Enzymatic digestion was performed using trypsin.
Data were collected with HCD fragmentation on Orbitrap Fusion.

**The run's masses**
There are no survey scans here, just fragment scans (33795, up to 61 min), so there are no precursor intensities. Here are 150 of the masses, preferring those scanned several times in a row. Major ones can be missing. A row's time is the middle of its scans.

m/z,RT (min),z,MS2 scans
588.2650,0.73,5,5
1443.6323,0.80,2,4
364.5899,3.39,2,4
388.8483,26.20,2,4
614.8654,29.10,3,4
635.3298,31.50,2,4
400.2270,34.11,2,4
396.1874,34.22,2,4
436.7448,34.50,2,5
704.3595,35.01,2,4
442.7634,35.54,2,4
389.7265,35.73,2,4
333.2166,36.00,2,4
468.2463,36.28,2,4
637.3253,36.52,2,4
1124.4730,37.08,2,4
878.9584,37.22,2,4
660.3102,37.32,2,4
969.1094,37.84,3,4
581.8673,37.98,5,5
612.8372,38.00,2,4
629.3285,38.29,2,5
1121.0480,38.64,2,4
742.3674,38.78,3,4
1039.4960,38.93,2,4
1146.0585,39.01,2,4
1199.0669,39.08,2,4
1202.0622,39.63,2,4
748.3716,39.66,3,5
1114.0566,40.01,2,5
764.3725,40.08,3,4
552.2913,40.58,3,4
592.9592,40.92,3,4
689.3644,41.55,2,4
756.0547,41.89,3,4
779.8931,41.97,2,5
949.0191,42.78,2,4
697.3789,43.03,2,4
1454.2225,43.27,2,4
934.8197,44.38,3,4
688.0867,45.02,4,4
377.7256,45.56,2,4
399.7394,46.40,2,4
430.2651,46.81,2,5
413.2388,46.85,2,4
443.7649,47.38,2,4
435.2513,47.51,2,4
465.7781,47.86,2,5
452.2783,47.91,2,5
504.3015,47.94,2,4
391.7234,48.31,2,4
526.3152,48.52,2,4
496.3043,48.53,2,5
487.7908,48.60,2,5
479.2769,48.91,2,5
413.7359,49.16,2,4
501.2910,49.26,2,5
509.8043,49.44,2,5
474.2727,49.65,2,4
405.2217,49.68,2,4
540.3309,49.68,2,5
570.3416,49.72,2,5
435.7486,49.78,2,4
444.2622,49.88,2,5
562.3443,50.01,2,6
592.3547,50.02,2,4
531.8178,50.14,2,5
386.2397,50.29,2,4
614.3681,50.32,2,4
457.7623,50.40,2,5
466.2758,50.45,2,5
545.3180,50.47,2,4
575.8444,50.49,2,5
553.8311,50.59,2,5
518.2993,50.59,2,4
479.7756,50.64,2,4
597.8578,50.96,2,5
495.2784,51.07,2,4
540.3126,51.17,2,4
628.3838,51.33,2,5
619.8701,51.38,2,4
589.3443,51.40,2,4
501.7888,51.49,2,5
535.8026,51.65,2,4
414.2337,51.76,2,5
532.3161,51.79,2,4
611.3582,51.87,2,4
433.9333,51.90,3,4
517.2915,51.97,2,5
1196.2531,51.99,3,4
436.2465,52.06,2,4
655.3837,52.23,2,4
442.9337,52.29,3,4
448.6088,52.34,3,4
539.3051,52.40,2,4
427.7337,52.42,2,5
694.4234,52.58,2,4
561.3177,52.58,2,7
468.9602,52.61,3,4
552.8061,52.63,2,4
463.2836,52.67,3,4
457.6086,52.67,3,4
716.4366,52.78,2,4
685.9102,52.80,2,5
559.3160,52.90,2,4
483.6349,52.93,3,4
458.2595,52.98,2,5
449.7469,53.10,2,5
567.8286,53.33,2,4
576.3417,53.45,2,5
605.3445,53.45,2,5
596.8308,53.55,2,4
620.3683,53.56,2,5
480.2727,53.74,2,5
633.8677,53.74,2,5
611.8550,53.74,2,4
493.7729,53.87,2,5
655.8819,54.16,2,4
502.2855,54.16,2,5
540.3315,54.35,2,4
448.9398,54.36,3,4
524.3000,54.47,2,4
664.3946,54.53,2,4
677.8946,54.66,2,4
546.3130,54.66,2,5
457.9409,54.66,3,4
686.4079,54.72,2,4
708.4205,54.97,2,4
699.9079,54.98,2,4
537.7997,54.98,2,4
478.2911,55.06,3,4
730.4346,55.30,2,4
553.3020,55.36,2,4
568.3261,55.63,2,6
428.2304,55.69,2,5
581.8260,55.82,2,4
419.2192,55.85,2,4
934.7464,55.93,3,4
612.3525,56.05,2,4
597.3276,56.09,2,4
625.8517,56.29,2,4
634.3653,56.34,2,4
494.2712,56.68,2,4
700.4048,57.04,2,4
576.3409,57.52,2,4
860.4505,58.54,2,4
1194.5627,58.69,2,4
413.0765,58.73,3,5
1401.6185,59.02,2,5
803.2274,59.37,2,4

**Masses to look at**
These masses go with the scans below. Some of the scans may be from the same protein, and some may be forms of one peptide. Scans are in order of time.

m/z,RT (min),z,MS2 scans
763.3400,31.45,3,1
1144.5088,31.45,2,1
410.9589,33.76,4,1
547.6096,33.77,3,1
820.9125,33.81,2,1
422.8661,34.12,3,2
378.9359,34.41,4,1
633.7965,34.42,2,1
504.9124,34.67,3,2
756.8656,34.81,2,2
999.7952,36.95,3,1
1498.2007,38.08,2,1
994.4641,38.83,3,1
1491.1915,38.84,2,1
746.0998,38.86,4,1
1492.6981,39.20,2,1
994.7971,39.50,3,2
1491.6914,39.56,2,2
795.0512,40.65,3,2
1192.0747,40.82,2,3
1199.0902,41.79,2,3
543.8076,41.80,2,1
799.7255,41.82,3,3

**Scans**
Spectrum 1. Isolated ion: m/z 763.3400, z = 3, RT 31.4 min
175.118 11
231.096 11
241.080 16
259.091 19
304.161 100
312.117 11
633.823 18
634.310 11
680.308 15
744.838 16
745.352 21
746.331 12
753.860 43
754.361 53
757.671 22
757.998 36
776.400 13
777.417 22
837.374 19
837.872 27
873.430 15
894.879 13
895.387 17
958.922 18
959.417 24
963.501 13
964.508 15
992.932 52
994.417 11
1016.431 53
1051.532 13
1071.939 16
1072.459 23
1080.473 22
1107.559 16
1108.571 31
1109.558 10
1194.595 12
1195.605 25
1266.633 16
Putative peptide: KQDQDNAEANEEQVGRGDER
Probability: 90%
Annotation:
m/z 175.118: y1
m/z 304.161: y2
m/z 680.308: y12^2+
m/z 744.838: y13^2+
m/z 757.671: precursor-NH3^3+
m/z 837.374: y15^2+
m/z 837.872: y15^2+ iso1
m/z 894.879: y16^2+
m/z 895.387: y16^2+ iso1
m/z 958.922: y17^2+
m/z 959.417: y17^2+ iso1
m/z 992.932: b18^2+
m/z 1016.431: y18^2+
m/z 1071.939: y19-NH3^2+
m/z 1080.473: y19^2+

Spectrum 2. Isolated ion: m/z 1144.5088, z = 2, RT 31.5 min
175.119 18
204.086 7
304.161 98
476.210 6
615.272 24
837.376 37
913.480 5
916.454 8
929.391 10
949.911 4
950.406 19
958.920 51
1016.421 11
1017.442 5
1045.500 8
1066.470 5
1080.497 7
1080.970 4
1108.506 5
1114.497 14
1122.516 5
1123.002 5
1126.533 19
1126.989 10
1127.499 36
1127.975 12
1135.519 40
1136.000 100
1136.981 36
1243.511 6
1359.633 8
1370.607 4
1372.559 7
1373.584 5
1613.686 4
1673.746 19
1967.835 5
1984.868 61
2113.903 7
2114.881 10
Same neutral mass as scan 1, in a different charge state and at about the same time. Shared peaks include that scan's y1, y2, y15^2+ and y17^2+.
Putative peptide: KQDQDNAEANEEQVGRGDER
Probability: 99%
Annotation:
m/z 175.119: y1
m/z 304.161: y2
m/z 476.210: y4
m/z 615.272: b5
m/z 837.376: y15^2+
m/z 916.454: y8
m/z 929.391: b8
m/z 949.911: y17-H2O^2+
m/z 950.406: y17-NH3^2+
m/z 958.920: y17^2+
m/z 1045.500: y9
m/z 1136.000: precursor-NH3^2+
m/z 1243.511: b11
m/z 1359.633: y12
m/z 1372.559: b12
m/z 1673.746: y15
m/z 1967.835: b18-NH3
m/z 1984.868: b18
m/z 2113.903: b19

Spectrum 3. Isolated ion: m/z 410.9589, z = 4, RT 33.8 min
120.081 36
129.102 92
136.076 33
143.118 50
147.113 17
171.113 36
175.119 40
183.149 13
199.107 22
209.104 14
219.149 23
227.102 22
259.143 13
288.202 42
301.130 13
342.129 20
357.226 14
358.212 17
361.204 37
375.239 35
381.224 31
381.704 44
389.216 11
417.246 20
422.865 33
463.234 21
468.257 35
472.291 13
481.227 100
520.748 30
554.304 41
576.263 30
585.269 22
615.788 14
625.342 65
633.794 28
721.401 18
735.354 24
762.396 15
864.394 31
Putative peptide: KFVPEDYHAHEIR
Probability: 99%
Annotation:
m/z 120.081: imm. F
m/z 136.076: imm. Y
m/z 175.119: y1
m/z 199.107: PE-CO internal
m/z 209.104: HA internal
m/z 227.102: PE internal
m/z 259.143: b2-NH3
m/z 288.202: y2
m/z 301.130: YH internal
m/z 342.129: PED internal
m/z 357.226: b3-H2O
m/z 358.212: b3-NH3
m/z 375.239: b3
m/z 381.704: y6^2+
m/z 417.246: y3
m/z 422.865: y10^3+
m/z 463.234: y7^2+
m/z 472.291: b4
m/z 520.748: y8^2+
m/z 554.304: y4
m/z 576.263: y9-H2O^2+
m/z 585.269: y9^2+
m/z 625.342: y5
m/z 633.794: y10^2+
m/z 762.396: y6

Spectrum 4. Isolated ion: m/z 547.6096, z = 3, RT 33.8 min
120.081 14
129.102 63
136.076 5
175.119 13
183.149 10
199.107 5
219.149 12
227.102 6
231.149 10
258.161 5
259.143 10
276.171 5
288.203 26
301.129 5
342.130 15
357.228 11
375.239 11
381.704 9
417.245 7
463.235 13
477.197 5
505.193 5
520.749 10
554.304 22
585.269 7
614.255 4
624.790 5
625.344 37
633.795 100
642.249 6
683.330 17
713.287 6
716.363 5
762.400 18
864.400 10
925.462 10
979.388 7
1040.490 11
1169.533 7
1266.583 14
The same neutral mass as scan 3, at another charge and at about the same time. The peaks in common include that scan's y4, y5, y6, y6^2+, y7^2+, y8^2+, y9^2+ and y10^2+.
Putative peptide: KFVPEDYHAHEIR
Probability: 99%
Annotation:
m/z 120.081: imm. F
m/z 136.076: imm. Y
m/z 175.119: y1
m/z 199.107: PE-CO internal
m/z 227.102: PE internal
m/z 258.161: b2-H2O
m/z 259.143: b2-NH3
m/z 276.171: b2
m/z 288.203: y2
m/z 301.129: YH internal
m/z 342.130: PED internal
m/z 357.228: b3-H2O
m/z 375.239: b3
m/z 381.704: y6^2+
m/z 417.245: y3
m/z 463.235: y7^2+
m/z 505.193: PEDY internal
m/z 520.749: y8^2+
m/z 554.304: y4
m/z 585.269: y9^2+
m/z 624.790: y10-H2O^2+
m/z 625.344: y5
m/z 633.795: y10^2+
m/z 642.249: PEDYH internal
m/z 683.330: y11^2+
m/z 713.287: PEDYHA internal
m/z 716.363: b6
m/z 762.400: y6
m/z 925.462: y7
m/z 1040.490: y8
m/z 1169.533: y9
m/z 1266.583: y10

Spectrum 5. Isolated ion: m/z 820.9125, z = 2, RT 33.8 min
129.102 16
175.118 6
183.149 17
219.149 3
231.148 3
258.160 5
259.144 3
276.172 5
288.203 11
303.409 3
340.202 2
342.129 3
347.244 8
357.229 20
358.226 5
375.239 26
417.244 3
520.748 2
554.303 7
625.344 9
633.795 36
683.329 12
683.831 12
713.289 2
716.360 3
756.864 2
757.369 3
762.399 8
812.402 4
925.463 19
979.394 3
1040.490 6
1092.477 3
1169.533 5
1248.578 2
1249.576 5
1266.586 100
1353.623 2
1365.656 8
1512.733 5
The same neutral mass as scan 4, in a different charge state and at about the same time. Recurring here: that scan's y6, y7, y8, y8^2+, y9, y10, y10^2+ and y11^2+.
Putative peptide: KFVPEDYHAHEIR
Probability: 99%
Annotation:
m/z 175.118: y1
m/z 258.160: b2-H2O
m/z 259.144: b2-NH3
m/z 276.172: b2
m/z 288.203: y2
m/z 342.129: PED internal
m/z 347.244: a3
m/z 357.229: b3-H2O
m/z 375.239: b3
m/z 417.244: y3
m/z 520.748: y8^2+
m/z 554.303: y4
m/z 625.344: y5
m/z 633.795: y10^2+
m/z 683.329: y11^2+
m/z 683.831: y11^2+ iso1
m/z 713.289: PEDYHA internal
m/z 716.360: b6
m/z 756.864: y12^2+
m/z 757.369: y12^2+ iso1
m/z 762.399: y6
m/z 812.402: precursor-NH3^2+
m/z 925.463: y7
m/z 1040.490: y8
m/z 1169.533: y9
m/z 1248.578: y10-H2O
m/z 1266.586: y10
m/z 1353.623: b11
m/z 1365.656: y11
m/z 1512.733: y12

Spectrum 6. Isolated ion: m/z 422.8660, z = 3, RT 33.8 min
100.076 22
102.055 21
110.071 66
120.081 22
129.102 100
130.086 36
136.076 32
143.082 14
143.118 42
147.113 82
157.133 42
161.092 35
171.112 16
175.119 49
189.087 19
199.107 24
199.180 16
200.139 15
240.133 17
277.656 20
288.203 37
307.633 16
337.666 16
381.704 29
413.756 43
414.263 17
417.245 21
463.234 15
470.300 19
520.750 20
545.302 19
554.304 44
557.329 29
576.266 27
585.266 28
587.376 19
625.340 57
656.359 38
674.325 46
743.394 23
Compared with scan 3, the neutral mass is about 374.23 Da lighter. The peaks in common include that scan's y2, y3, y4, y5, y6^2+, y7^2+, y8^2+ and y9^2+.
Putative peptide: PEDYHAHEIR
Probability: 99%
Annotation:
m/z 102.055: imm. E
m/z 110.071: imm. H
m/z 136.076: imm. Y
m/z 175.119: y1
m/z 199.107: a2
m/z 277.656: y4^2+
m/z 288.203: y2
m/z 381.704: y6^2+
m/z 417.245: y3
m/z 463.234: y7^2+
m/z 520.750: y8^2+
m/z 554.304: y4
m/z 576.266: y9-H2O^2+
m/z 585.266: y9^2+
m/z 625.340: y5

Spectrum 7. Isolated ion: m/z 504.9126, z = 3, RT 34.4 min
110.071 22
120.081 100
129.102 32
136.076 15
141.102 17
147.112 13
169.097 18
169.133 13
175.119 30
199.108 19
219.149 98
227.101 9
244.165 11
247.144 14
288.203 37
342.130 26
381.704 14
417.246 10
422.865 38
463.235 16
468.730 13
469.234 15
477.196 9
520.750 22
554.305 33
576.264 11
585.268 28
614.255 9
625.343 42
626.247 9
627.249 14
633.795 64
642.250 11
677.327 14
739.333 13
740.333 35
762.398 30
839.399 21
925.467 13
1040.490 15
Compared with scan 3, this peptide measures about 128.09 Da lighter. The peaks in common include scan 3's y5, y6, y6^2+, y7^2+, y8^2+, y9^2+, y10^2+ and y10^3+. Shifted by that mass: that scan's b3 to 247.144 (b2 here).
Putative peptide: FVPEDYHAHEIR
Probability: 99%
Annotation:
m/z 110.071: imm. H
m/z 120.081: imm. F
m/z 136.076: imm. Y
m/z 175.119: y1
m/z 199.108: PE-CO internal
m/z 219.149: a2
m/z 227.101: PE internal
m/z 247.144: b2
m/z 288.203: y2
m/z 342.130: PED internal
m/z 381.704: y6^2+
m/z 417.246: y3
m/z 422.865: y10^3+
m/z 463.235: y7^2+
m/z 520.750: y8^2+
m/z 554.305: y4
m/z 576.264: y9-H2O^2+
m/z 585.268: y9^2+
m/z 625.343: y5
m/z 633.795: y10^2+
m/z 642.250: PEDYH internal
m/z 762.398: y6
m/z 925.467: y7
m/z 1040.490: y8

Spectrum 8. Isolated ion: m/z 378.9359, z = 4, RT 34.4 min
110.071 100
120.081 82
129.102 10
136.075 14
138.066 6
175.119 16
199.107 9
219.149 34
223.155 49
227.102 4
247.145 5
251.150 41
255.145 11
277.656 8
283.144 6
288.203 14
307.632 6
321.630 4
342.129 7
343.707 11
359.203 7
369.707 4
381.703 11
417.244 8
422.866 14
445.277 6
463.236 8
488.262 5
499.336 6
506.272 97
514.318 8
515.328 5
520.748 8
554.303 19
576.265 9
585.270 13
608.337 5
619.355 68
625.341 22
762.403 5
The same neutral mass as scan 7, in a different charge state and at about the same time. The peaks in common include that scan's y4, y5, y6, y6^2+, y7^2+, y8^2+, y9^2+ and y10^3+.
Putative peptide: FVPEDYHAHEIR
Probability: 99%
Annotation:
m/z 110.071: imm. H
m/z 120.081: imm. F
m/z 136.075: imm. Y
m/z 175.119: y1
m/z 199.107: PE-CO internal
m/z 219.149: a2
m/z 227.102: PE internal
m/z 247.145: b2
m/z 277.656: y4^2+
m/z 288.203: y2
m/z 342.129: PED internal
m/z 381.703: y6^2+
m/z 417.244: y3
m/z 422.866: y10^3+
m/z 463.236: y7^2+
m/z 520.748: y8^2+
m/z 554.303: y4
m/z 576.265: y9-H2O^2+
m/z 585.270: y9^2+
m/z 625.341: y5
m/z 762.403: y6

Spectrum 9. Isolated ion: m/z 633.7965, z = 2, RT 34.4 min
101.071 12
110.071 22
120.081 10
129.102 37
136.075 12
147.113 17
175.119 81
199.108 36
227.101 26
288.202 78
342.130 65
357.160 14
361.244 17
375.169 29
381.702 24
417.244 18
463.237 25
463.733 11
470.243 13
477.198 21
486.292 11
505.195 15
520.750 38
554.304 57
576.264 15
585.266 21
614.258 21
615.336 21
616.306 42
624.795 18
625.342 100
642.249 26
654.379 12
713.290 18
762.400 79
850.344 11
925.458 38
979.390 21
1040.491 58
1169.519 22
The same neutral mass as scan 6, at another charge. Recurring here: that scan's y2, y3, y4, y5, y6^2+, y7^2+, y8^2+ and y9^2+.
Putative peptide: PEDYHAHEIR
Probability: 99%
Annotation:
m/z 110.071: imm. H
m/z 136.075: imm. Y
m/z 175.119: y1
m/z 199.108: a2
m/z 227.101: b2
m/z 288.202: y2
m/z 342.130: b3
m/z 381.702: y6^2+
m/z 417.244: y3
m/z 463.237: y7^2+
m/z 477.198: a4
m/z 505.195: b4
m/z 520.750: y8^2+
m/z 554.304: y4
m/z 576.264: y9-H2O^2+
m/z 585.266: y9^2+
m/z 614.258: a5
m/z 624.795: precursor-H2O^2+
m/z 625.342: y5
m/z 642.249: b5
m/z 713.290: b6
m/z 762.400: y6
m/z 850.344: b7
m/z 925.458: y7
m/z 979.390: b8
m/z 1040.491: y8
m/z 1169.519: y9

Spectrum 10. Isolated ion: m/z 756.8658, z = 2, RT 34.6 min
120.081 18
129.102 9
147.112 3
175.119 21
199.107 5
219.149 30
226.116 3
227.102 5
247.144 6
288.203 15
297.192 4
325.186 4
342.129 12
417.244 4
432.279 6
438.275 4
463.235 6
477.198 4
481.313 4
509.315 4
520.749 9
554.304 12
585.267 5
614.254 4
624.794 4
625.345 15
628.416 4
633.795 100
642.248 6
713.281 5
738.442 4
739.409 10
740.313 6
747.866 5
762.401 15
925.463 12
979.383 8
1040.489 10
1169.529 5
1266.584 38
Same neutral mass as scan 7, at another charge and at about the same time. The peaks in common include that scan's y5, y6, y7, y7^2+, y8, y8^2+, y9^2+ and y10^2+.
Putative peptide: FVPEDYHAHEIR
Probability: 99%
Annotation:
m/z 120.081: imm. F
m/z 175.119: y1
m/z 199.107: PE-CO internal
m/z 219.149: a2
m/z 227.102: PE internal
m/z 247.144: b2
m/z 288.203: y2
m/z 342.129: PED internal
m/z 417.244: y3
m/z 463.235: y7^2+
m/z 520.749: y8^2+
m/z 554.304: y4
m/z 585.267: y9^2+
m/z 624.794: y10-H2O^2+
m/z 625.345: y5
m/z 633.795: y10^2+
m/z 642.248: PEDYH internal
m/z 762.401: y6
m/z 925.463: y7
m/z 1040.489: y8
m/z 1169.529: y9
m/z 1266.584: y10

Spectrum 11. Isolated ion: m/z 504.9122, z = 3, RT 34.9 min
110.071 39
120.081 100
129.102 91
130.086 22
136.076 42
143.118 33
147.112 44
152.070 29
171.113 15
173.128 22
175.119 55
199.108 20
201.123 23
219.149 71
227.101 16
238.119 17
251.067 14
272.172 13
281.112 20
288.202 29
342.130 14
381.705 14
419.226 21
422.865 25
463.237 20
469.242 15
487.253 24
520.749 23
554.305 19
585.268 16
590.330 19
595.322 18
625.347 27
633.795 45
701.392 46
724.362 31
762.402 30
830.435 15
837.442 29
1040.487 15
The same neutral mass as scan 8, in a different charge state. Shared peaks include scan 8's y4, y5, y6, y6^2+, y7^2+, y8^2+, y9^2+ and y10^3+.
Putative peptide: FVPEDYHAHEIR
Probability: 99%
Annotation:
m/z 110.071: imm. H
m/z 120.081: imm. F
m/z 136.076: imm. Y
m/z 175.119: y1
m/z 199.108: PE-CO internal
m/z 219.149: a2
m/z 227.101: PE internal
m/z 288.202: y2
m/z 342.130: PED internal
m/z 381.705: y6^2+
m/z 422.865: y10^3+
m/z 463.237: y7^2+
m/z 520.749: y8^2+
m/z 554.305: y4
m/z 585.268: y9^2+
m/z 625.347: y5
m/z 633.795: y10^2+
m/z 762.402: y6
m/z 1040.487: y8

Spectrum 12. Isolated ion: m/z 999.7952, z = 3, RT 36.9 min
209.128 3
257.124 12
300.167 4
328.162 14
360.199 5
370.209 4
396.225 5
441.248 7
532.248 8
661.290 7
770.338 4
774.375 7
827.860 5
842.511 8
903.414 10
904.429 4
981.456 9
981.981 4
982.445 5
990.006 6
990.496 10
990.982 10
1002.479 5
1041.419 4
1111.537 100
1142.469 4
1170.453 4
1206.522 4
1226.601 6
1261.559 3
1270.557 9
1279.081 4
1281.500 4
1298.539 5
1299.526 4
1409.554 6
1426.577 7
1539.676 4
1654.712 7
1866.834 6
Putative peptide: AANALQQENSENESH[Oxidation]SGVLVELEGDNAR
Probability: 30%
Annotation:
m/z 257.124: b3
m/z 300.167: a4
m/z 328.162: b4
m/z 360.199: y3
m/z 370.209: LQQ internal
m/z 441.248: b5
m/z 532.248: y5
m/z 661.290: y6
m/z 774.375: y7
m/z 903.414: y8
m/z 1002.479: y9
m/z 1206.522: y22-NH3^2+
m/z 1270.557: b12
m/z 1279.081: y23^2+

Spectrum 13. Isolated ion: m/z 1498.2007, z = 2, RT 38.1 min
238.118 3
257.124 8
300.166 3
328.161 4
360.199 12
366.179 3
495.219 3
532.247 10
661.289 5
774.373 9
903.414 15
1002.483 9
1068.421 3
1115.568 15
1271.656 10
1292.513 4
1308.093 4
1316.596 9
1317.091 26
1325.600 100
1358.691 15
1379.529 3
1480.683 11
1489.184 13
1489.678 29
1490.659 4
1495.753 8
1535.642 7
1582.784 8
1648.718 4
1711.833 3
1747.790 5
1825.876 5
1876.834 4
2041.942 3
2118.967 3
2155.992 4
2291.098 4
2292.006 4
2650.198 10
Putative peptide: AANALQQE[Methyl]NSENESHSGVLVELEGDNAR
Probability: 80%
Annotation:
m/z 257.124: b3
m/z 300.166: a4
m/z 328.161: b4
m/z 360.199: y3
m/z 532.247: y5
m/z 661.289: y6
m/z 774.373: y7
m/z 903.414: y8
m/z 1002.483: y9
m/z 1115.568: y10
m/z 1271.656: y12
m/z 1358.691: y13
m/z 1489.184: precursor-H2O^2+
m/z 1489.678: precursor-NH3^2+
m/z 1495.753: y14
m/z 1582.784: y15
m/z 1711.833: y16
m/z 1825.876: y17
m/z 2041.942: y19
m/z 2155.992: y20

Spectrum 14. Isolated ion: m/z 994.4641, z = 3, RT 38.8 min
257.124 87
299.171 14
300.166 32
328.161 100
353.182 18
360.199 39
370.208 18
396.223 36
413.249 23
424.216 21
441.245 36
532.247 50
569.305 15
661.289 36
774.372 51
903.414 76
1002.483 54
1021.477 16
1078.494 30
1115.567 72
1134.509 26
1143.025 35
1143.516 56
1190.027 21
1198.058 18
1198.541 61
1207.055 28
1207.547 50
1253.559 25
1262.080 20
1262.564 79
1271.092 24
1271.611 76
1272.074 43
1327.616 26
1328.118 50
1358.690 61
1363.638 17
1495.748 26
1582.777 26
Putative peptide: AANALQQENSENESHSGVLVELEGDNAR
Probability: 99%
Annotation:
m/z 257.124: b3
m/z 299.171: NAL internal
m/z 300.166: a4
m/z 328.161: b4
m/z 360.199: y3
m/z 370.208: LQQ internal
m/z 413.249: a5
m/z 424.216: b5-NH3
m/z 441.245: b5
m/z 532.247: y5
m/z 569.305: b6
m/z 661.289: y6
m/z 774.372: y7
m/z 903.414: y8
m/z 1002.483: y9
m/z 1021.477: y19^2+
m/z 1078.494: y20^2+
m/z 1115.567: y10
m/z 1134.509: y21-NH3^2+
m/z 1143.025: y21^2+
m/z 1198.541: y22-NH3^2+
m/z 1207.055: y22^2+
m/z 1207.547: y22^2+ iso1
m/z 1262.080: y23-H2O^2+
m/z 1262.564: y23-NH3^2+
m/z 1327.616: y24^2+
m/z 1328.118: y24^2+ iso1
m/z 1358.690: y13
m/z 1495.748: y14
m/z 1582.777: y15

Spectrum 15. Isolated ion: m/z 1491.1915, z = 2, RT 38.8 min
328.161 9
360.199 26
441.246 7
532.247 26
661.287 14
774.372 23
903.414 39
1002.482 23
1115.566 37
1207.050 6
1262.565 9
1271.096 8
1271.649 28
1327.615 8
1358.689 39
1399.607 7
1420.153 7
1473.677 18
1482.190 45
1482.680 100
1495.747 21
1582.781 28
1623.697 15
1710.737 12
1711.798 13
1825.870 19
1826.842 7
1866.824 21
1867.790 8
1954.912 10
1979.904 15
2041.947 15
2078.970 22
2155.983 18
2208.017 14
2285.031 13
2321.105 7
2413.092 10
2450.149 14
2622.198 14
Same neutral mass as scan 14, in a different charge state and at about the same time. Recurring here: that scan's y8, y9, y10, y13, y14, y15, y22^2+ and y24^2+.
Putative peptide: AANALQQENSENESHSGVLVELEGDNAR
Probability: 99%
Annotation:
m/z 328.161: b4
m/z 360.199: y3
m/z 441.246: b5
m/z 532.247: y5
m/z 661.287: y6
m/z 774.372: y7
m/z 903.414: y8
m/z 1002.482: y9
m/z 1115.566: y10
m/z 1207.050: y22^2+
m/z 1262.565: y23-NH3^2+
m/z 1271.649: y12
m/z 1327.615: y24^2+
m/z 1358.689: y13
m/z 1399.607: b13
m/z 1420.153: y26^2+
m/z 1482.190: precursor-H2O^2+
m/z 1482.680: precursor-NH3^2+
m/z 1495.747: y14
m/z 1582.781: y15
m/z 1623.697: b15
m/z 1710.737: b16
m/z 1825.870: y17
m/z 1866.824: b18
m/z 1954.912: y18
m/z 1979.904: b19
m/z 2041.947: y19
m/z 2078.970: b20
m/z 2155.983: y20
m/z 2208.017: b21
m/z 2285.031: y21
m/z 2321.105: b22
m/z 2413.092: y22
m/z 2450.149: b23
m/z 2622.198: b25

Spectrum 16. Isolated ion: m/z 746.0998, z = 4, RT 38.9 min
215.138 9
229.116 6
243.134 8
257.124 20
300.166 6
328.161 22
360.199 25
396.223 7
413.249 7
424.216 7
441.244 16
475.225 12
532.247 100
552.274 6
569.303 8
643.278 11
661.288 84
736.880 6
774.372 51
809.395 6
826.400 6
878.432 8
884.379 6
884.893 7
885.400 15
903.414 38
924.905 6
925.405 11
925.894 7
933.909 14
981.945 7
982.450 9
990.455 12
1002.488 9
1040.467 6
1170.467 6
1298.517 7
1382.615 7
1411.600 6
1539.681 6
Same neutral mass as scan 14, in a different charge state and at about the same time. The peaks in common include that scan's b5, b6, y3, y5, y6, y7, y8 and y9.
Putative peptide: AANALQQENSENESHSGVLVELEGDNAR
Probability: 99%
Annotation:
m/z 215.138: EL-CO internal
m/z 229.116: VE internal
m/z 243.134: EL internal
m/z 257.124: b3
m/z 300.166: a4
m/z 328.161: b4
m/z 360.199: y3
m/z 413.249: a5
m/z 424.216: b5-NH3
m/z 441.244: b5
m/z 475.225: y4
m/z 532.247: y5
m/z 552.274: b6-NH3
m/z 569.303: b6
m/z 643.278: y6-H2O
m/z 661.288: y6
m/z 774.372: y7
m/z 826.400: b8
m/z 884.379: b17^2+
m/z 903.414: y8
m/z 924.905: b18-H2O^2+
m/z 925.405: b18-NH3^2+
m/z 933.909: b18^2+
m/z 981.945: b19-NH3^2+
m/z 982.450: b19-NH3^2+ iso1
m/z 990.455: b19^2+
m/z 1002.488: y9

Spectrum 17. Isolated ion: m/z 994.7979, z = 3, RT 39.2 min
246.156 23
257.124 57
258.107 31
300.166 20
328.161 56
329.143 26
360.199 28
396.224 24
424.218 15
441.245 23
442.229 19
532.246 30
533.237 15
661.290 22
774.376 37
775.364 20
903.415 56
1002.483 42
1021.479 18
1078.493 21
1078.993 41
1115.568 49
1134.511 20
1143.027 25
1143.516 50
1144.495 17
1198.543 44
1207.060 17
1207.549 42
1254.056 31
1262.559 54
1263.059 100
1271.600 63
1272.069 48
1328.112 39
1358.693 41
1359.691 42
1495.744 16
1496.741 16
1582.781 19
Compared with scan 14, the neutral mass is about 1.00 Da heavier. The peaks in common include scan 14's y7, y8, y9, y10, y13, y14, y15 and y19^2+. Shifted by that mass, divided by the ion's charge: that scan's y20^2+ to 1078.993, y21^2+ to 1143.516, y22^2+ to 1207.549, y24^2+ to 1328.112.
Putative peptide: AANALQQEN[Deamidated]SENESHSGVLVELEGDNAR
Probability: 75%
Other contenders: AANALQQ[Deamidated]ENSENESHSGVLVELEGDNAR (confidence 10%)
Annotation, assuming the first:
m/z 246.156: y2
m/z 257.124: b3
m/z 258.107: QE internal
m/z 300.166: a4
m/z 328.161: b4
m/z 360.199: y3
m/z 424.218: b5-NH3
m/z 441.245: b5
m/z 532.246: y5
m/z 661.290: y6
m/z 774.376: y7
m/z 903.415: y8
m/z 1002.483: y9
m/z 1021.479: y19^2+
m/z 1078.993: y20^2+
m/z 1115.568: y10
m/z 1134.511: y21-H2O^2+
m/z 1143.516: y21^2+
m/z 1198.543: y22-H2O^2+
m/z 1207.549: y22^2+
m/z 1262.559: y23-H2O^2+
m/z 1263.059: y23-NH3^2+
m/z 1328.112: y24^2+
m/z 1358.693: y13
m/z 1359.691: y13 iso1
m/z 1495.744: y14
m/z 1496.741: y14 iso1
m/z 1582.781: y15

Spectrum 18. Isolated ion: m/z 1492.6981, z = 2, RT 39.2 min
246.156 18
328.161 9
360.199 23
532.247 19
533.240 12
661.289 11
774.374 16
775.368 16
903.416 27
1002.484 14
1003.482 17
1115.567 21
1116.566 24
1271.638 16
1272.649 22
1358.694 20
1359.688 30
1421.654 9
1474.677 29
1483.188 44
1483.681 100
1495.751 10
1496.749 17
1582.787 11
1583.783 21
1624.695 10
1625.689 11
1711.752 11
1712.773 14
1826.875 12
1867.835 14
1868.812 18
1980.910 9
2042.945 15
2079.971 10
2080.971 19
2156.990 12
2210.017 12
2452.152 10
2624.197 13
Putative peptide: AANALQQENSEN[Deamidated]ESHSGVLVELEGDNAR as its M+2 isotope
Probability: 75%
Other contenders: AANALQQEN[Deamidated]SENESHSGVLVELEGDNAR as its M+2 isotope (confidence 10%)
Annotation, assuming the first:
m/z 246.156: y2
m/z 328.161: b4
m/z 360.199: y3
m/z 532.247: y5
m/z 661.289: y6
m/z 774.374: y7
m/z 903.416: y8
m/z 1002.484: y9
m/z 1003.482: y9 iso1
m/z 1115.567: y10
m/z 1116.566: y10 iso1
m/z 1358.694: y13
m/z 1359.688: y13 iso1
m/z 1483.188: precursor-NH3^2+
m/z 1483.681: precursor-NH3^2+ iso1
m/z 1495.751: y14
m/z 1496.749: y14 iso1
m/z 1582.787: y15
m/z 1583.783: y15 iso1
m/z 1624.695: b15
m/z 1625.689: b15 iso1
m/z 1826.875: y17
m/z 1867.835: b18
m/z 1980.910: b19
m/z 2042.945: y19
m/z 2079.971: b20
m/z 2080.971: b20 iso1
m/z 2156.990: y20

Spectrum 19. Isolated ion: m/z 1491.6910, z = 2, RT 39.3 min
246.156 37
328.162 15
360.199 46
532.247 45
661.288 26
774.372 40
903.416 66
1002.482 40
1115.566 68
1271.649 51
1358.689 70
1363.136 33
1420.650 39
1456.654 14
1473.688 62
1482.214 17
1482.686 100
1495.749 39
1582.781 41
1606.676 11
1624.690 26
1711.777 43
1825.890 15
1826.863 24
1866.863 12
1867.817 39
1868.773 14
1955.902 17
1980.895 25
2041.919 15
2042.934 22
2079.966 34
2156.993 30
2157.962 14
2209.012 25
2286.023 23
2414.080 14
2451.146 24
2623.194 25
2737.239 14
Against scan 14, this peptide measures about 1.00 Da heavier. Shared peaks include that scan's y6, y7, y8, y9, y10, y13, y14 and y15.
Putative peptide: AANALQQENSEN[Deamidated]ESHSGVLVELEGDNAR
Probability: 85%
Other contenders: AANALQQEN[Deamidated]SENESHSGVLVELEGDNAR (confidence 5%)
Annotation, assuming the first:
m/z 246.156: y2
m/z 328.162: b4
m/z 360.199: y3
m/z 532.247: y5
m/z 661.288: y6
m/z 774.372: y7
m/z 903.416: y8
m/z 1002.482: y9
m/z 1115.566: y10
m/z 1271.649: y12
m/z 1358.689: y13
m/z 1420.650: y26^2+
m/z 1482.686: precursor-H2O^2+
m/z 1495.749: y14
m/z 1582.781: y15
m/z 1606.676: b15-H2O
m/z 1624.690: b15
m/z 1826.863: y17
m/z 1867.817: b18
m/z 1955.902: y18
m/z 1980.895: b19
m/z 2042.934: y19
m/z 2079.966: b20
m/z 2156.993: y20
m/z 2209.012: b21
m/z 2286.023: y21
m/z 2414.080: y22
m/z 2451.146: b23
m/z 2623.194: b25
m/z 2737.239: b26

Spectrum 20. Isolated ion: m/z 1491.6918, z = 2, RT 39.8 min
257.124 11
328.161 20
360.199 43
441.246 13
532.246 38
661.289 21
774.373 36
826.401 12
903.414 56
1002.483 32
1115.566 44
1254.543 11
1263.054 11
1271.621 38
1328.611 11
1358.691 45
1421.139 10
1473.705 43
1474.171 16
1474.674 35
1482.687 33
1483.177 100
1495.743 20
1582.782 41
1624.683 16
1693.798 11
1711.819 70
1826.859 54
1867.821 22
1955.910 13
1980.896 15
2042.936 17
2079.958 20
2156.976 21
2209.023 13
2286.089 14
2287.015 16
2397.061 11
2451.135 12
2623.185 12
The same precursor as scan 19 and at about the same time. Shared peaks include that scan's y10, y13, y14, y15, y17, y18, y19 and y20.
Putative peptide: AANALQQENSEN[Deamidated]ESHSGVLVELEGDNAR
Probability: 99%
Annotation:
m/z 257.124: b3
m/z 328.161: b4
m/z 360.199: y3
m/z 441.246: b5
m/z 532.246: y5
m/z 661.289: y6
m/z 774.373: y7
m/z 826.401: b8
m/z 903.414: y8
m/z 1002.483: y9
m/z 1115.566: y10
m/z 1263.054: y23-NH3^2+
m/z 1358.691: y13
m/z 1482.687: precursor-H2O^2+
m/z 1483.177: precursor-NH3^2+
m/z 1495.743: y14
m/z 1582.782: y15
m/z 1624.683: b15
m/z 1693.798: y16-H2O
m/z 1711.819: y16
m/z 1826.859: y17
m/z 1867.821: b18
m/z 1955.910: y18
m/z 1980.896: b19
m/z 2042.936: y19
m/z 2079.958: b20
m/z 2156.976: y20
m/z 2209.023: b21
m/z 2397.061: y22-NH3
m/z 2451.135: b23
m/z 2623.185: b25

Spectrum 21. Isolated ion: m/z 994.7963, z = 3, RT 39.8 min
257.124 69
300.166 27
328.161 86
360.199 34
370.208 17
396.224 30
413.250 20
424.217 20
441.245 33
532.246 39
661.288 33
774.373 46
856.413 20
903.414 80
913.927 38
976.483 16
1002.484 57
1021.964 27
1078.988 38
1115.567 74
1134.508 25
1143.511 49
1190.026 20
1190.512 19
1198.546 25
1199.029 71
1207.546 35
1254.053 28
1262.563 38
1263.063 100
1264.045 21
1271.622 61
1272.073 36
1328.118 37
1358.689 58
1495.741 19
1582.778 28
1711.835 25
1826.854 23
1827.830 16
The same neutral mass as scan 19, in a different charge state and at about the same time. Recurring here: that scan's y7, y8, y9, y10, y13, y14, y15 and y17.
Putative peptide: AANALQQENSEN[Deamidated]ESHSGVLVELEGDNAR
Probability: 99%
Annotation:
m/z 257.124: b3
m/z 300.166: a4
m/z 328.161: b4
m/z 360.199: y3
m/z 370.208: LQQ internal
m/z 413.250: a5
m/z 424.217: b5-NH3
m/z 441.245: b5
m/z 532.246: y5
m/z 661.288: y6
m/z 774.373: y7
m/z 856.413: y16^2+
m/z 903.414: y8
m/z 913.927: y17^2+
m/z 1002.484: y9
m/z 1021.964: y19^2+
m/z 1078.988: y20^2+
m/z 1115.567: y10
m/z 1134.508: y21-H2O^2+
m/z 1143.511: y21^2+
m/z 1199.029: y22-NH3^2+
m/z 1207.546: y22^2+
m/z 1262.563: y23-H2O^2+
m/z 1263.063: y23-NH3^2+
m/z 1328.118: y24^2+
m/z 1358.689: y13
m/z 1495.741: y14
m/z 1582.778: y15
m/z 1711.835: y16
m/z 1826.854: y17

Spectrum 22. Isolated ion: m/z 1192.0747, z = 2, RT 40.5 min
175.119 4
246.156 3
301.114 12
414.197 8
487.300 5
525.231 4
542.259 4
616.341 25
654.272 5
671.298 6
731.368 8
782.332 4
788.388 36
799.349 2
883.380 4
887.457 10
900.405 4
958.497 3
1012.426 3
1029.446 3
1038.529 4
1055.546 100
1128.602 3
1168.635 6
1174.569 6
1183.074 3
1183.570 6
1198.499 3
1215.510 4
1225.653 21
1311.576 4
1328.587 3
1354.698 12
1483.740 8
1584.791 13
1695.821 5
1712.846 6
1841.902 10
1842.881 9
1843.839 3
Putative peptide: DANLQEQTEEGLPAVGDEQLAR
Probability: 99%
Annotation:
m/z 175.119: y1
m/z 246.156: y2
m/z 301.114: b3
m/z 414.197: b4
m/z 487.300: y4
m/z 525.231: b5-NH3
m/z 542.259: b5
m/z 616.341: y5
m/z 654.272: b6-NH3
m/z 671.298: b6
m/z 731.368: y6
m/z 782.332: b7-NH3
m/z 788.388: y7
m/z 799.349: b7
m/z 883.380: b8-NH3
m/z 887.457: y8
m/z 900.405: b8
m/z 958.497: y9
m/z 1012.426: b9-NH3
m/z 1029.446: b9
m/z 1038.529: y10-NH3
m/z 1055.546: y10
m/z 1168.635: y11
m/z 1183.074: precursor-H2O^2+
m/z 1183.570: precursor-NH3^2+
m/z 1215.510: b11
m/z 1225.653: y12
m/z 1311.576: b12-NH3
m/z 1328.587: b12
m/z 1354.698: y13
m/z 1483.740: y14
m/z 1584.791: y15
m/z 1695.821: y16-NH3
m/z 1712.846: y16
m/z 1841.902: y17

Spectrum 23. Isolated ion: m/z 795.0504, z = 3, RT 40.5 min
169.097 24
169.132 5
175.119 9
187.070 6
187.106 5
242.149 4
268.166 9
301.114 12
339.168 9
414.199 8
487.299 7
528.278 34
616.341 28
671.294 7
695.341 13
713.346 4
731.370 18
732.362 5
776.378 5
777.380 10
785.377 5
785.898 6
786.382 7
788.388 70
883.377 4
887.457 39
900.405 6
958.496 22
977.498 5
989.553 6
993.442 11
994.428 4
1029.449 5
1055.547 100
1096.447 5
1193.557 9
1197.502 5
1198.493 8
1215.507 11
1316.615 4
Same neutral mass as scan 22, at another charge and at about the same time. Shared peaks include that scan's y1, y4, y5, y6, y7, y8, y9 and y10.
Putative peptide: DANLQEQTEEGLPAVGDEQLAR
Probability: 99%
Annotation:
m/z 169.097: PA internal
m/z 175.119: y1
m/z 187.070: b2
m/z 242.149: LQ internal
m/z 268.166: GLP internal
m/z 301.114: b3
m/z 414.199: b4
m/z 487.299: y4
m/z 528.278: y10^2+
m/z 616.341: y5
m/z 671.294: b6
m/z 731.370: y6
m/z 788.388: y7
m/z 883.377: b8-NH3
m/z 887.457: y8
m/z 900.405: b8
m/z 958.496: y9
m/z 1029.449: b9
m/z 1055.547: y10
m/z 1197.502: b11-H2O
m/z 1198.493: b11-NH3
m/z 1215.507: b11

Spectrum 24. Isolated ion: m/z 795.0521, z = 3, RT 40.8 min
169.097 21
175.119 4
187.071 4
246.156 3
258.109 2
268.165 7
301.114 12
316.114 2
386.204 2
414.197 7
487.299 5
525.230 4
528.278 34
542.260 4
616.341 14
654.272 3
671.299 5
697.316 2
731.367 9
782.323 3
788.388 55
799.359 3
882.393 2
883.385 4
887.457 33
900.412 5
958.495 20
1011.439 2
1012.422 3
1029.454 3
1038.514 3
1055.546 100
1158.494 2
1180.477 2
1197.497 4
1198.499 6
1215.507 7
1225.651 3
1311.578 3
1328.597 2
The same neutral mass as scan 22, at another charge and at about the same time. Recurring here: that scan's y4, y5, y6, y7, y8, y9, y10 and y12.
Putative peptide: DANLQEQTEEGLPAVGDEQLAR
Probability: 99%
Annotation:
m/z 169.097: PA internal
m/z 175.119: y1
m/z 187.071: b2
m/z 246.156: y2
m/z 258.109: QE internal
m/z 268.165: GLP internal
m/z 301.114: b3
m/z 316.114: EEG internal
m/z 386.204: a4
m/z 414.197: b4
m/z 487.299: y4
m/z 525.230: b5-NH3
m/z 528.278: y10^2+
m/z 542.260: b5
m/z 616.341: y5
m/z 654.272: b6-NH3
m/z 671.299: b6
m/z 731.367: y6
m/z 788.388: y7
m/z 799.359: b7
m/z 882.393: b8-H2O
m/z 883.385: b8-NH3
m/z 887.457: y8
m/z 900.412: b8
m/z 958.495: y9
m/z 1011.439: b9-H2O
m/z 1012.422: b9-NH3
m/z 1029.454: b9
m/z 1038.514: y10-NH3
m/z 1055.546: y10
m/z 1158.494: b10
m/z 1197.497: b11-H2O
m/z 1215.507: b11
m/z 1225.651: y12
m/z 1311.578: b12-NH3
m/z 1328.597: b12

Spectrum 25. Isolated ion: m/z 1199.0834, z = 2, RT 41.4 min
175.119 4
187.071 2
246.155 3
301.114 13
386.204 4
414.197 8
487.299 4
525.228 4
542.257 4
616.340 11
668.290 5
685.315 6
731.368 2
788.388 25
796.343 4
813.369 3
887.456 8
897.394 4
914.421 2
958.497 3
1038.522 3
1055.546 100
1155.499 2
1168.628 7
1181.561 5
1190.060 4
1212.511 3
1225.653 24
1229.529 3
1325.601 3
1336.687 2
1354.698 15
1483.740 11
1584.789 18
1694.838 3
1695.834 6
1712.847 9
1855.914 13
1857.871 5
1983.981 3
Compared with scan 22, this peptide measures about 14.02 Da heavier. Recurring here: that scan's y9, y10, y11, y12, y13, y14, y15 and y16. Moved by the same mass: scan 22's b6 to 685.315, b7 to 813.369, b8 to 914.421, b11 to 1229.529, y17 to 1855.914.
Putative peptide: DANLQE[Methyl]QTEEGLPAVGDEQLAR
Probability: 90%
Annotation:
m/z 175.119: y1
m/z 187.071: b2
m/z 246.155: y2
m/z 301.114: b3
m/z 386.204: a4
m/z 414.197: b4
m/z 487.299: y4
m/z 525.228: b5-NH3
m/z 542.257: b5
m/z 616.340: y5
m/z 668.290: b6-NH3
m/z 685.315: b6
m/z 731.368: y6
m/z 788.388: y7
m/z 796.343: b7-NH3
m/z 813.369: b7
m/z 887.456: y8
m/z 897.394: b8-NH3
m/z 914.421: b8
m/z 958.497: y9
m/z 1038.522: y10-NH3
m/z 1055.546: y10
m/z 1168.628: y11
m/z 1212.511: b11-NH3
m/z 1225.653: y12
m/z 1229.529: b11
m/z 1336.687: y13-H2O
m/z 1354.698: y13
m/z 1483.740: y14
m/z 1584.789: y15
m/z 1694.838: y16-H2O
m/z 1695.834: y16-NH3
m/z 1712.847: y16
m/z 1855.914: y17
m/z 1983.981: y18

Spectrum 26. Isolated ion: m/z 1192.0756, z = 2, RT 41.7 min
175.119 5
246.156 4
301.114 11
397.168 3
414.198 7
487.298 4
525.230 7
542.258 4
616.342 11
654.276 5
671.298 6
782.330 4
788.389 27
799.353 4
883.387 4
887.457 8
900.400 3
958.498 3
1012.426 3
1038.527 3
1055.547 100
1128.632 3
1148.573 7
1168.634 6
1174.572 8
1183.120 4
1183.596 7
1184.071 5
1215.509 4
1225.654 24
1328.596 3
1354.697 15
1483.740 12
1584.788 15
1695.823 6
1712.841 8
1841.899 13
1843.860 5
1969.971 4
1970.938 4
Same precursor as scan 22. Shared peaks include scan 22's y10, y11, y12, y13, y14, y15, y16 and y17.
Putative peptide: DANLQEQTEEGLPAVGDEQLAR
Probability: 99%
Annotation:
m/z 175.119: y1
m/z 246.156: y2
m/z 301.114: b3
m/z 397.168: b4-NH3
m/z 414.198: b4
m/z 487.298: y4
m/z 525.230: b5-NH3
m/z 542.258: b5
m/z 616.342: y5
m/z 654.276: b6-NH3
m/z 671.298: b6
m/z 782.330: b7-NH3
m/z 788.389: y7
m/z 799.353: b7
m/z 883.387: b8-NH3
m/z 887.457: y8
m/z 900.400: b8
m/z 958.498: y9
m/z 1012.426: b9-NH3
m/z 1038.527: y10-NH3
m/z 1055.547: y10
m/z 1168.634: y11
m/z 1215.509: b11
m/z 1225.654: y12
m/z 1328.596: b12
m/z 1354.697: y13
m/z 1483.740: y14
m/z 1584.788: y15
m/z 1695.823: y16-NH3
m/z 1712.841: y16
m/z 1841.899: y17

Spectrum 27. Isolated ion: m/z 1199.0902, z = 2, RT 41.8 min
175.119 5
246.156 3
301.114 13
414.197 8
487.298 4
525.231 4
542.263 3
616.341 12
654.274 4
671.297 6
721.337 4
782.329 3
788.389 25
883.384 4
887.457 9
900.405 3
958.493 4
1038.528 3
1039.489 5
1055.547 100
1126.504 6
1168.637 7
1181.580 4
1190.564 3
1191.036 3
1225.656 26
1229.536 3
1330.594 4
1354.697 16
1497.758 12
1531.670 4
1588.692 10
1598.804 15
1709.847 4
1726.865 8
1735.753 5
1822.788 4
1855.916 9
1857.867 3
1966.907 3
Same precursor as scan 25 and at about the same time. A modification may sit on another residue here, which would move the fragments between the two sites. Shared peaks include that scan's y7, y8, y9, y10, y11, y12, y13 and y17.
Putative peptide: DANLQEQTE[Methyl]EGLPAVGDEQLAR
Probability: 90%
Annotation:
m/z 175.119: y1
m/z 246.156: y2
m/z 301.114: b3
m/z 414.197: b4
m/z 487.298: y4
m/z 525.231: b5-NH3
m/z 542.263: b5
m/z 616.341: y5
m/z 654.274: b6-NH3
m/z 671.297: b6
m/z 782.329: b7-NH3
m/z 788.389: y7
m/z 883.384: b8-NH3
m/z 887.457: y8
m/z 900.405: b8
m/z 958.493: y9
m/z 1038.528: y10-NH3
m/z 1055.547: y10
m/z 1168.637: y11
m/z 1190.564: precursor-NH3^2+
m/z 1225.656: y12
m/z 1229.536: b11
m/z 1354.697: y13
m/z 1497.758: y14
m/z 1598.804: y15
m/z 1709.847: y16-NH3
m/z 1726.865: y16
m/z 1855.916: y17

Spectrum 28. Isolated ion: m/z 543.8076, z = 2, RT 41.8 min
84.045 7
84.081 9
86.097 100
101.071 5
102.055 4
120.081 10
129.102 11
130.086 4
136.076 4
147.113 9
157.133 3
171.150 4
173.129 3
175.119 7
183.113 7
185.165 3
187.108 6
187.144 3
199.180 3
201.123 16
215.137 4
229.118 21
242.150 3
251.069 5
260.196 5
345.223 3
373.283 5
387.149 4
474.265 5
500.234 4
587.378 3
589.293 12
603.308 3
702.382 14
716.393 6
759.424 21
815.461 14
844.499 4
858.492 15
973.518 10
Putative peptide: LDVGDDVLLK
Probability: 99%
Annotation:
m/z 84.081: imm. K-NH3
m/z 86.097: imm. L/I
m/z 129.102: y1-H2O
m/z 130.086: y1-NH3
m/z 147.113: y1
m/z 201.123: a2
m/z 229.118: b2
m/z 260.196: y2
m/z 373.283: y3
m/z 387.149: DVGD internal
m/z 500.234: b5
m/z 587.378: y5
m/z 759.424: y7
m/z 858.492: y8
m/z 973.518: y9

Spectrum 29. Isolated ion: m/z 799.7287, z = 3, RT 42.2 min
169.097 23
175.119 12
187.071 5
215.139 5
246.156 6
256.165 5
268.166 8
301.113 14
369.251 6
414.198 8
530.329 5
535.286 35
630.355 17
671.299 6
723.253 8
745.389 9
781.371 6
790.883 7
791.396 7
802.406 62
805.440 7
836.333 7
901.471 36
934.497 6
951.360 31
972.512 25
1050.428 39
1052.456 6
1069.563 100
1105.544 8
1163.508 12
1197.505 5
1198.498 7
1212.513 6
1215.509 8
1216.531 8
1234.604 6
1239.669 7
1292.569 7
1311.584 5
Same neutral mass as scan 27, in a different charge state and at about the same time. A modification may sit on another residue here, which would move the fragments between the two sites. Shared peaks include that scan's b3, b4, b6, y1 and y2.
Putative peptide: DANLQEQTEEGLPAVGDE[Methyl]QLAR
Probability: 85%
Annotation:
m/z 169.097: PA internal
m/z 175.119: y1
m/z 187.071: b2
m/z 246.156: y2
m/z 268.166: GLP internal
m/z 301.113: b3
m/z 414.198: b4
m/z 535.286: y10^2+
m/z 630.355: y5
m/z 671.299: b6
m/z 745.389: y6
m/z 791.396: y15-NH3^2+
m/z 802.406: y7
m/z 901.471: y8
m/z 972.512: y9
m/z 1069.563: y10
m/z 1197.505: b11-H2O
m/z 1198.498: b11-H2O iso1
m/z 1215.509: b11
m/z 1239.669: y12

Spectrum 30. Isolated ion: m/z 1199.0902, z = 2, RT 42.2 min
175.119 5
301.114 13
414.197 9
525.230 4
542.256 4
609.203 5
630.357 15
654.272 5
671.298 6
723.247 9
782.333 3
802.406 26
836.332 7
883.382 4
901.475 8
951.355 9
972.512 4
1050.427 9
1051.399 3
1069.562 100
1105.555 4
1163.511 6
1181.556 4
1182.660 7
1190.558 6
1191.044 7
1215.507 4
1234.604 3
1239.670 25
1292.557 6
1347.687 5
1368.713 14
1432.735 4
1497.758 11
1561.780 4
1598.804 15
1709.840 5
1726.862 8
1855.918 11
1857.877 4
The same precursor as scan 27 and at about the same time. A modification may sit on another residue here, which would move the fragments between the two sites. Shared peaks include scan 27's b4, b5, b6, y1, y14, y15, y16 and y17.
Putative peptide: DANLQEQTEEGLPAVGDE[Methyl]QLAR
Probability: 85%
Annotation:
m/z 175.119: y1
m/z 301.114: b3
m/z 414.197: b4
m/z 525.230: b5-NH3
m/z 542.256: b5
m/z 630.357: y5
m/z 654.272: b6-NH3
m/z 671.298: b6
m/z 782.333: b7-NH3
m/z 802.406: y7
m/z 883.382: b8-NH3
m/z 901.475: y8
m/z 972.512: y9
m/z 1069.562: y10
m/z 1190.558: precursor-NH3^2+
m/z 1215.507: b11
m/z 1239.670: y12
m/z 1368.713: y13
m/z 1497.758: y14
m/z 1598.804: y15
m/z 1709.840: y16-NH3
m/z 1726.862: y16
m/z 1855.918: y17

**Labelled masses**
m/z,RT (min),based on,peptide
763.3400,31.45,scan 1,KQDQDNAEANEEQVGRGDER
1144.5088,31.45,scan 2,KQDQDNAEANEEQVGRGDER
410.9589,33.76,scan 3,KFVPEDYHAHEIR
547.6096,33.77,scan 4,KFVPEDYHAHEIR
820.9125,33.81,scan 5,KFVPEDYHAHEIR
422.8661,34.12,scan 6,PEDYHAHEIR
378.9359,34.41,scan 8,FVPEDYHAHEIR
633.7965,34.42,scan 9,PEDYHAHEIR
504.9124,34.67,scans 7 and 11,FVPEDYHAHEIR
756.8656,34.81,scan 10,FVPEDYHAHEIR
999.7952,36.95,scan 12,AANALQQENSENESH[Oxidation]SGVLVELEGDNAR (only a guess)
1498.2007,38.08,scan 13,AANALQQE[Methyl]NSENESHSGVLVELEGDNAR (uncertain)
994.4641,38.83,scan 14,AANALQQENSENESHSGVLVELEGDNAR
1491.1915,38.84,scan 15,AANALQQENSENESHSGVLVELEGDNAR
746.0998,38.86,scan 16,AANALQQENSENESHSGVLVELEGDNAR
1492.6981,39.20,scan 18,AANALQQENSEN[Deamidated]ESHSGVLVELEGDNAR as its M+2 isotope (uncertain)
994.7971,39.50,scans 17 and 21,AANALQQENSEN[Deamidated]ESHSGVLVELEGDNAR
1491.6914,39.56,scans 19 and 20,AANALQQENSEN[Deamidated]ESHSGVLVELEGDNAR
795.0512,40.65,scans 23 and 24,DANLQEQTEEGLPAVGDEQLAR
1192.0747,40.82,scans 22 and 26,DANLQEQTEEGLPAVGDEQLAR
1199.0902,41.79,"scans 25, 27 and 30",DANLQE[Methyl]QTEEGLPAVGDEQLAR
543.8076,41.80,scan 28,LDVGDDVLLK
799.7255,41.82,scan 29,DANLQEQTEEGLPAVGDE[Methyl]QLAR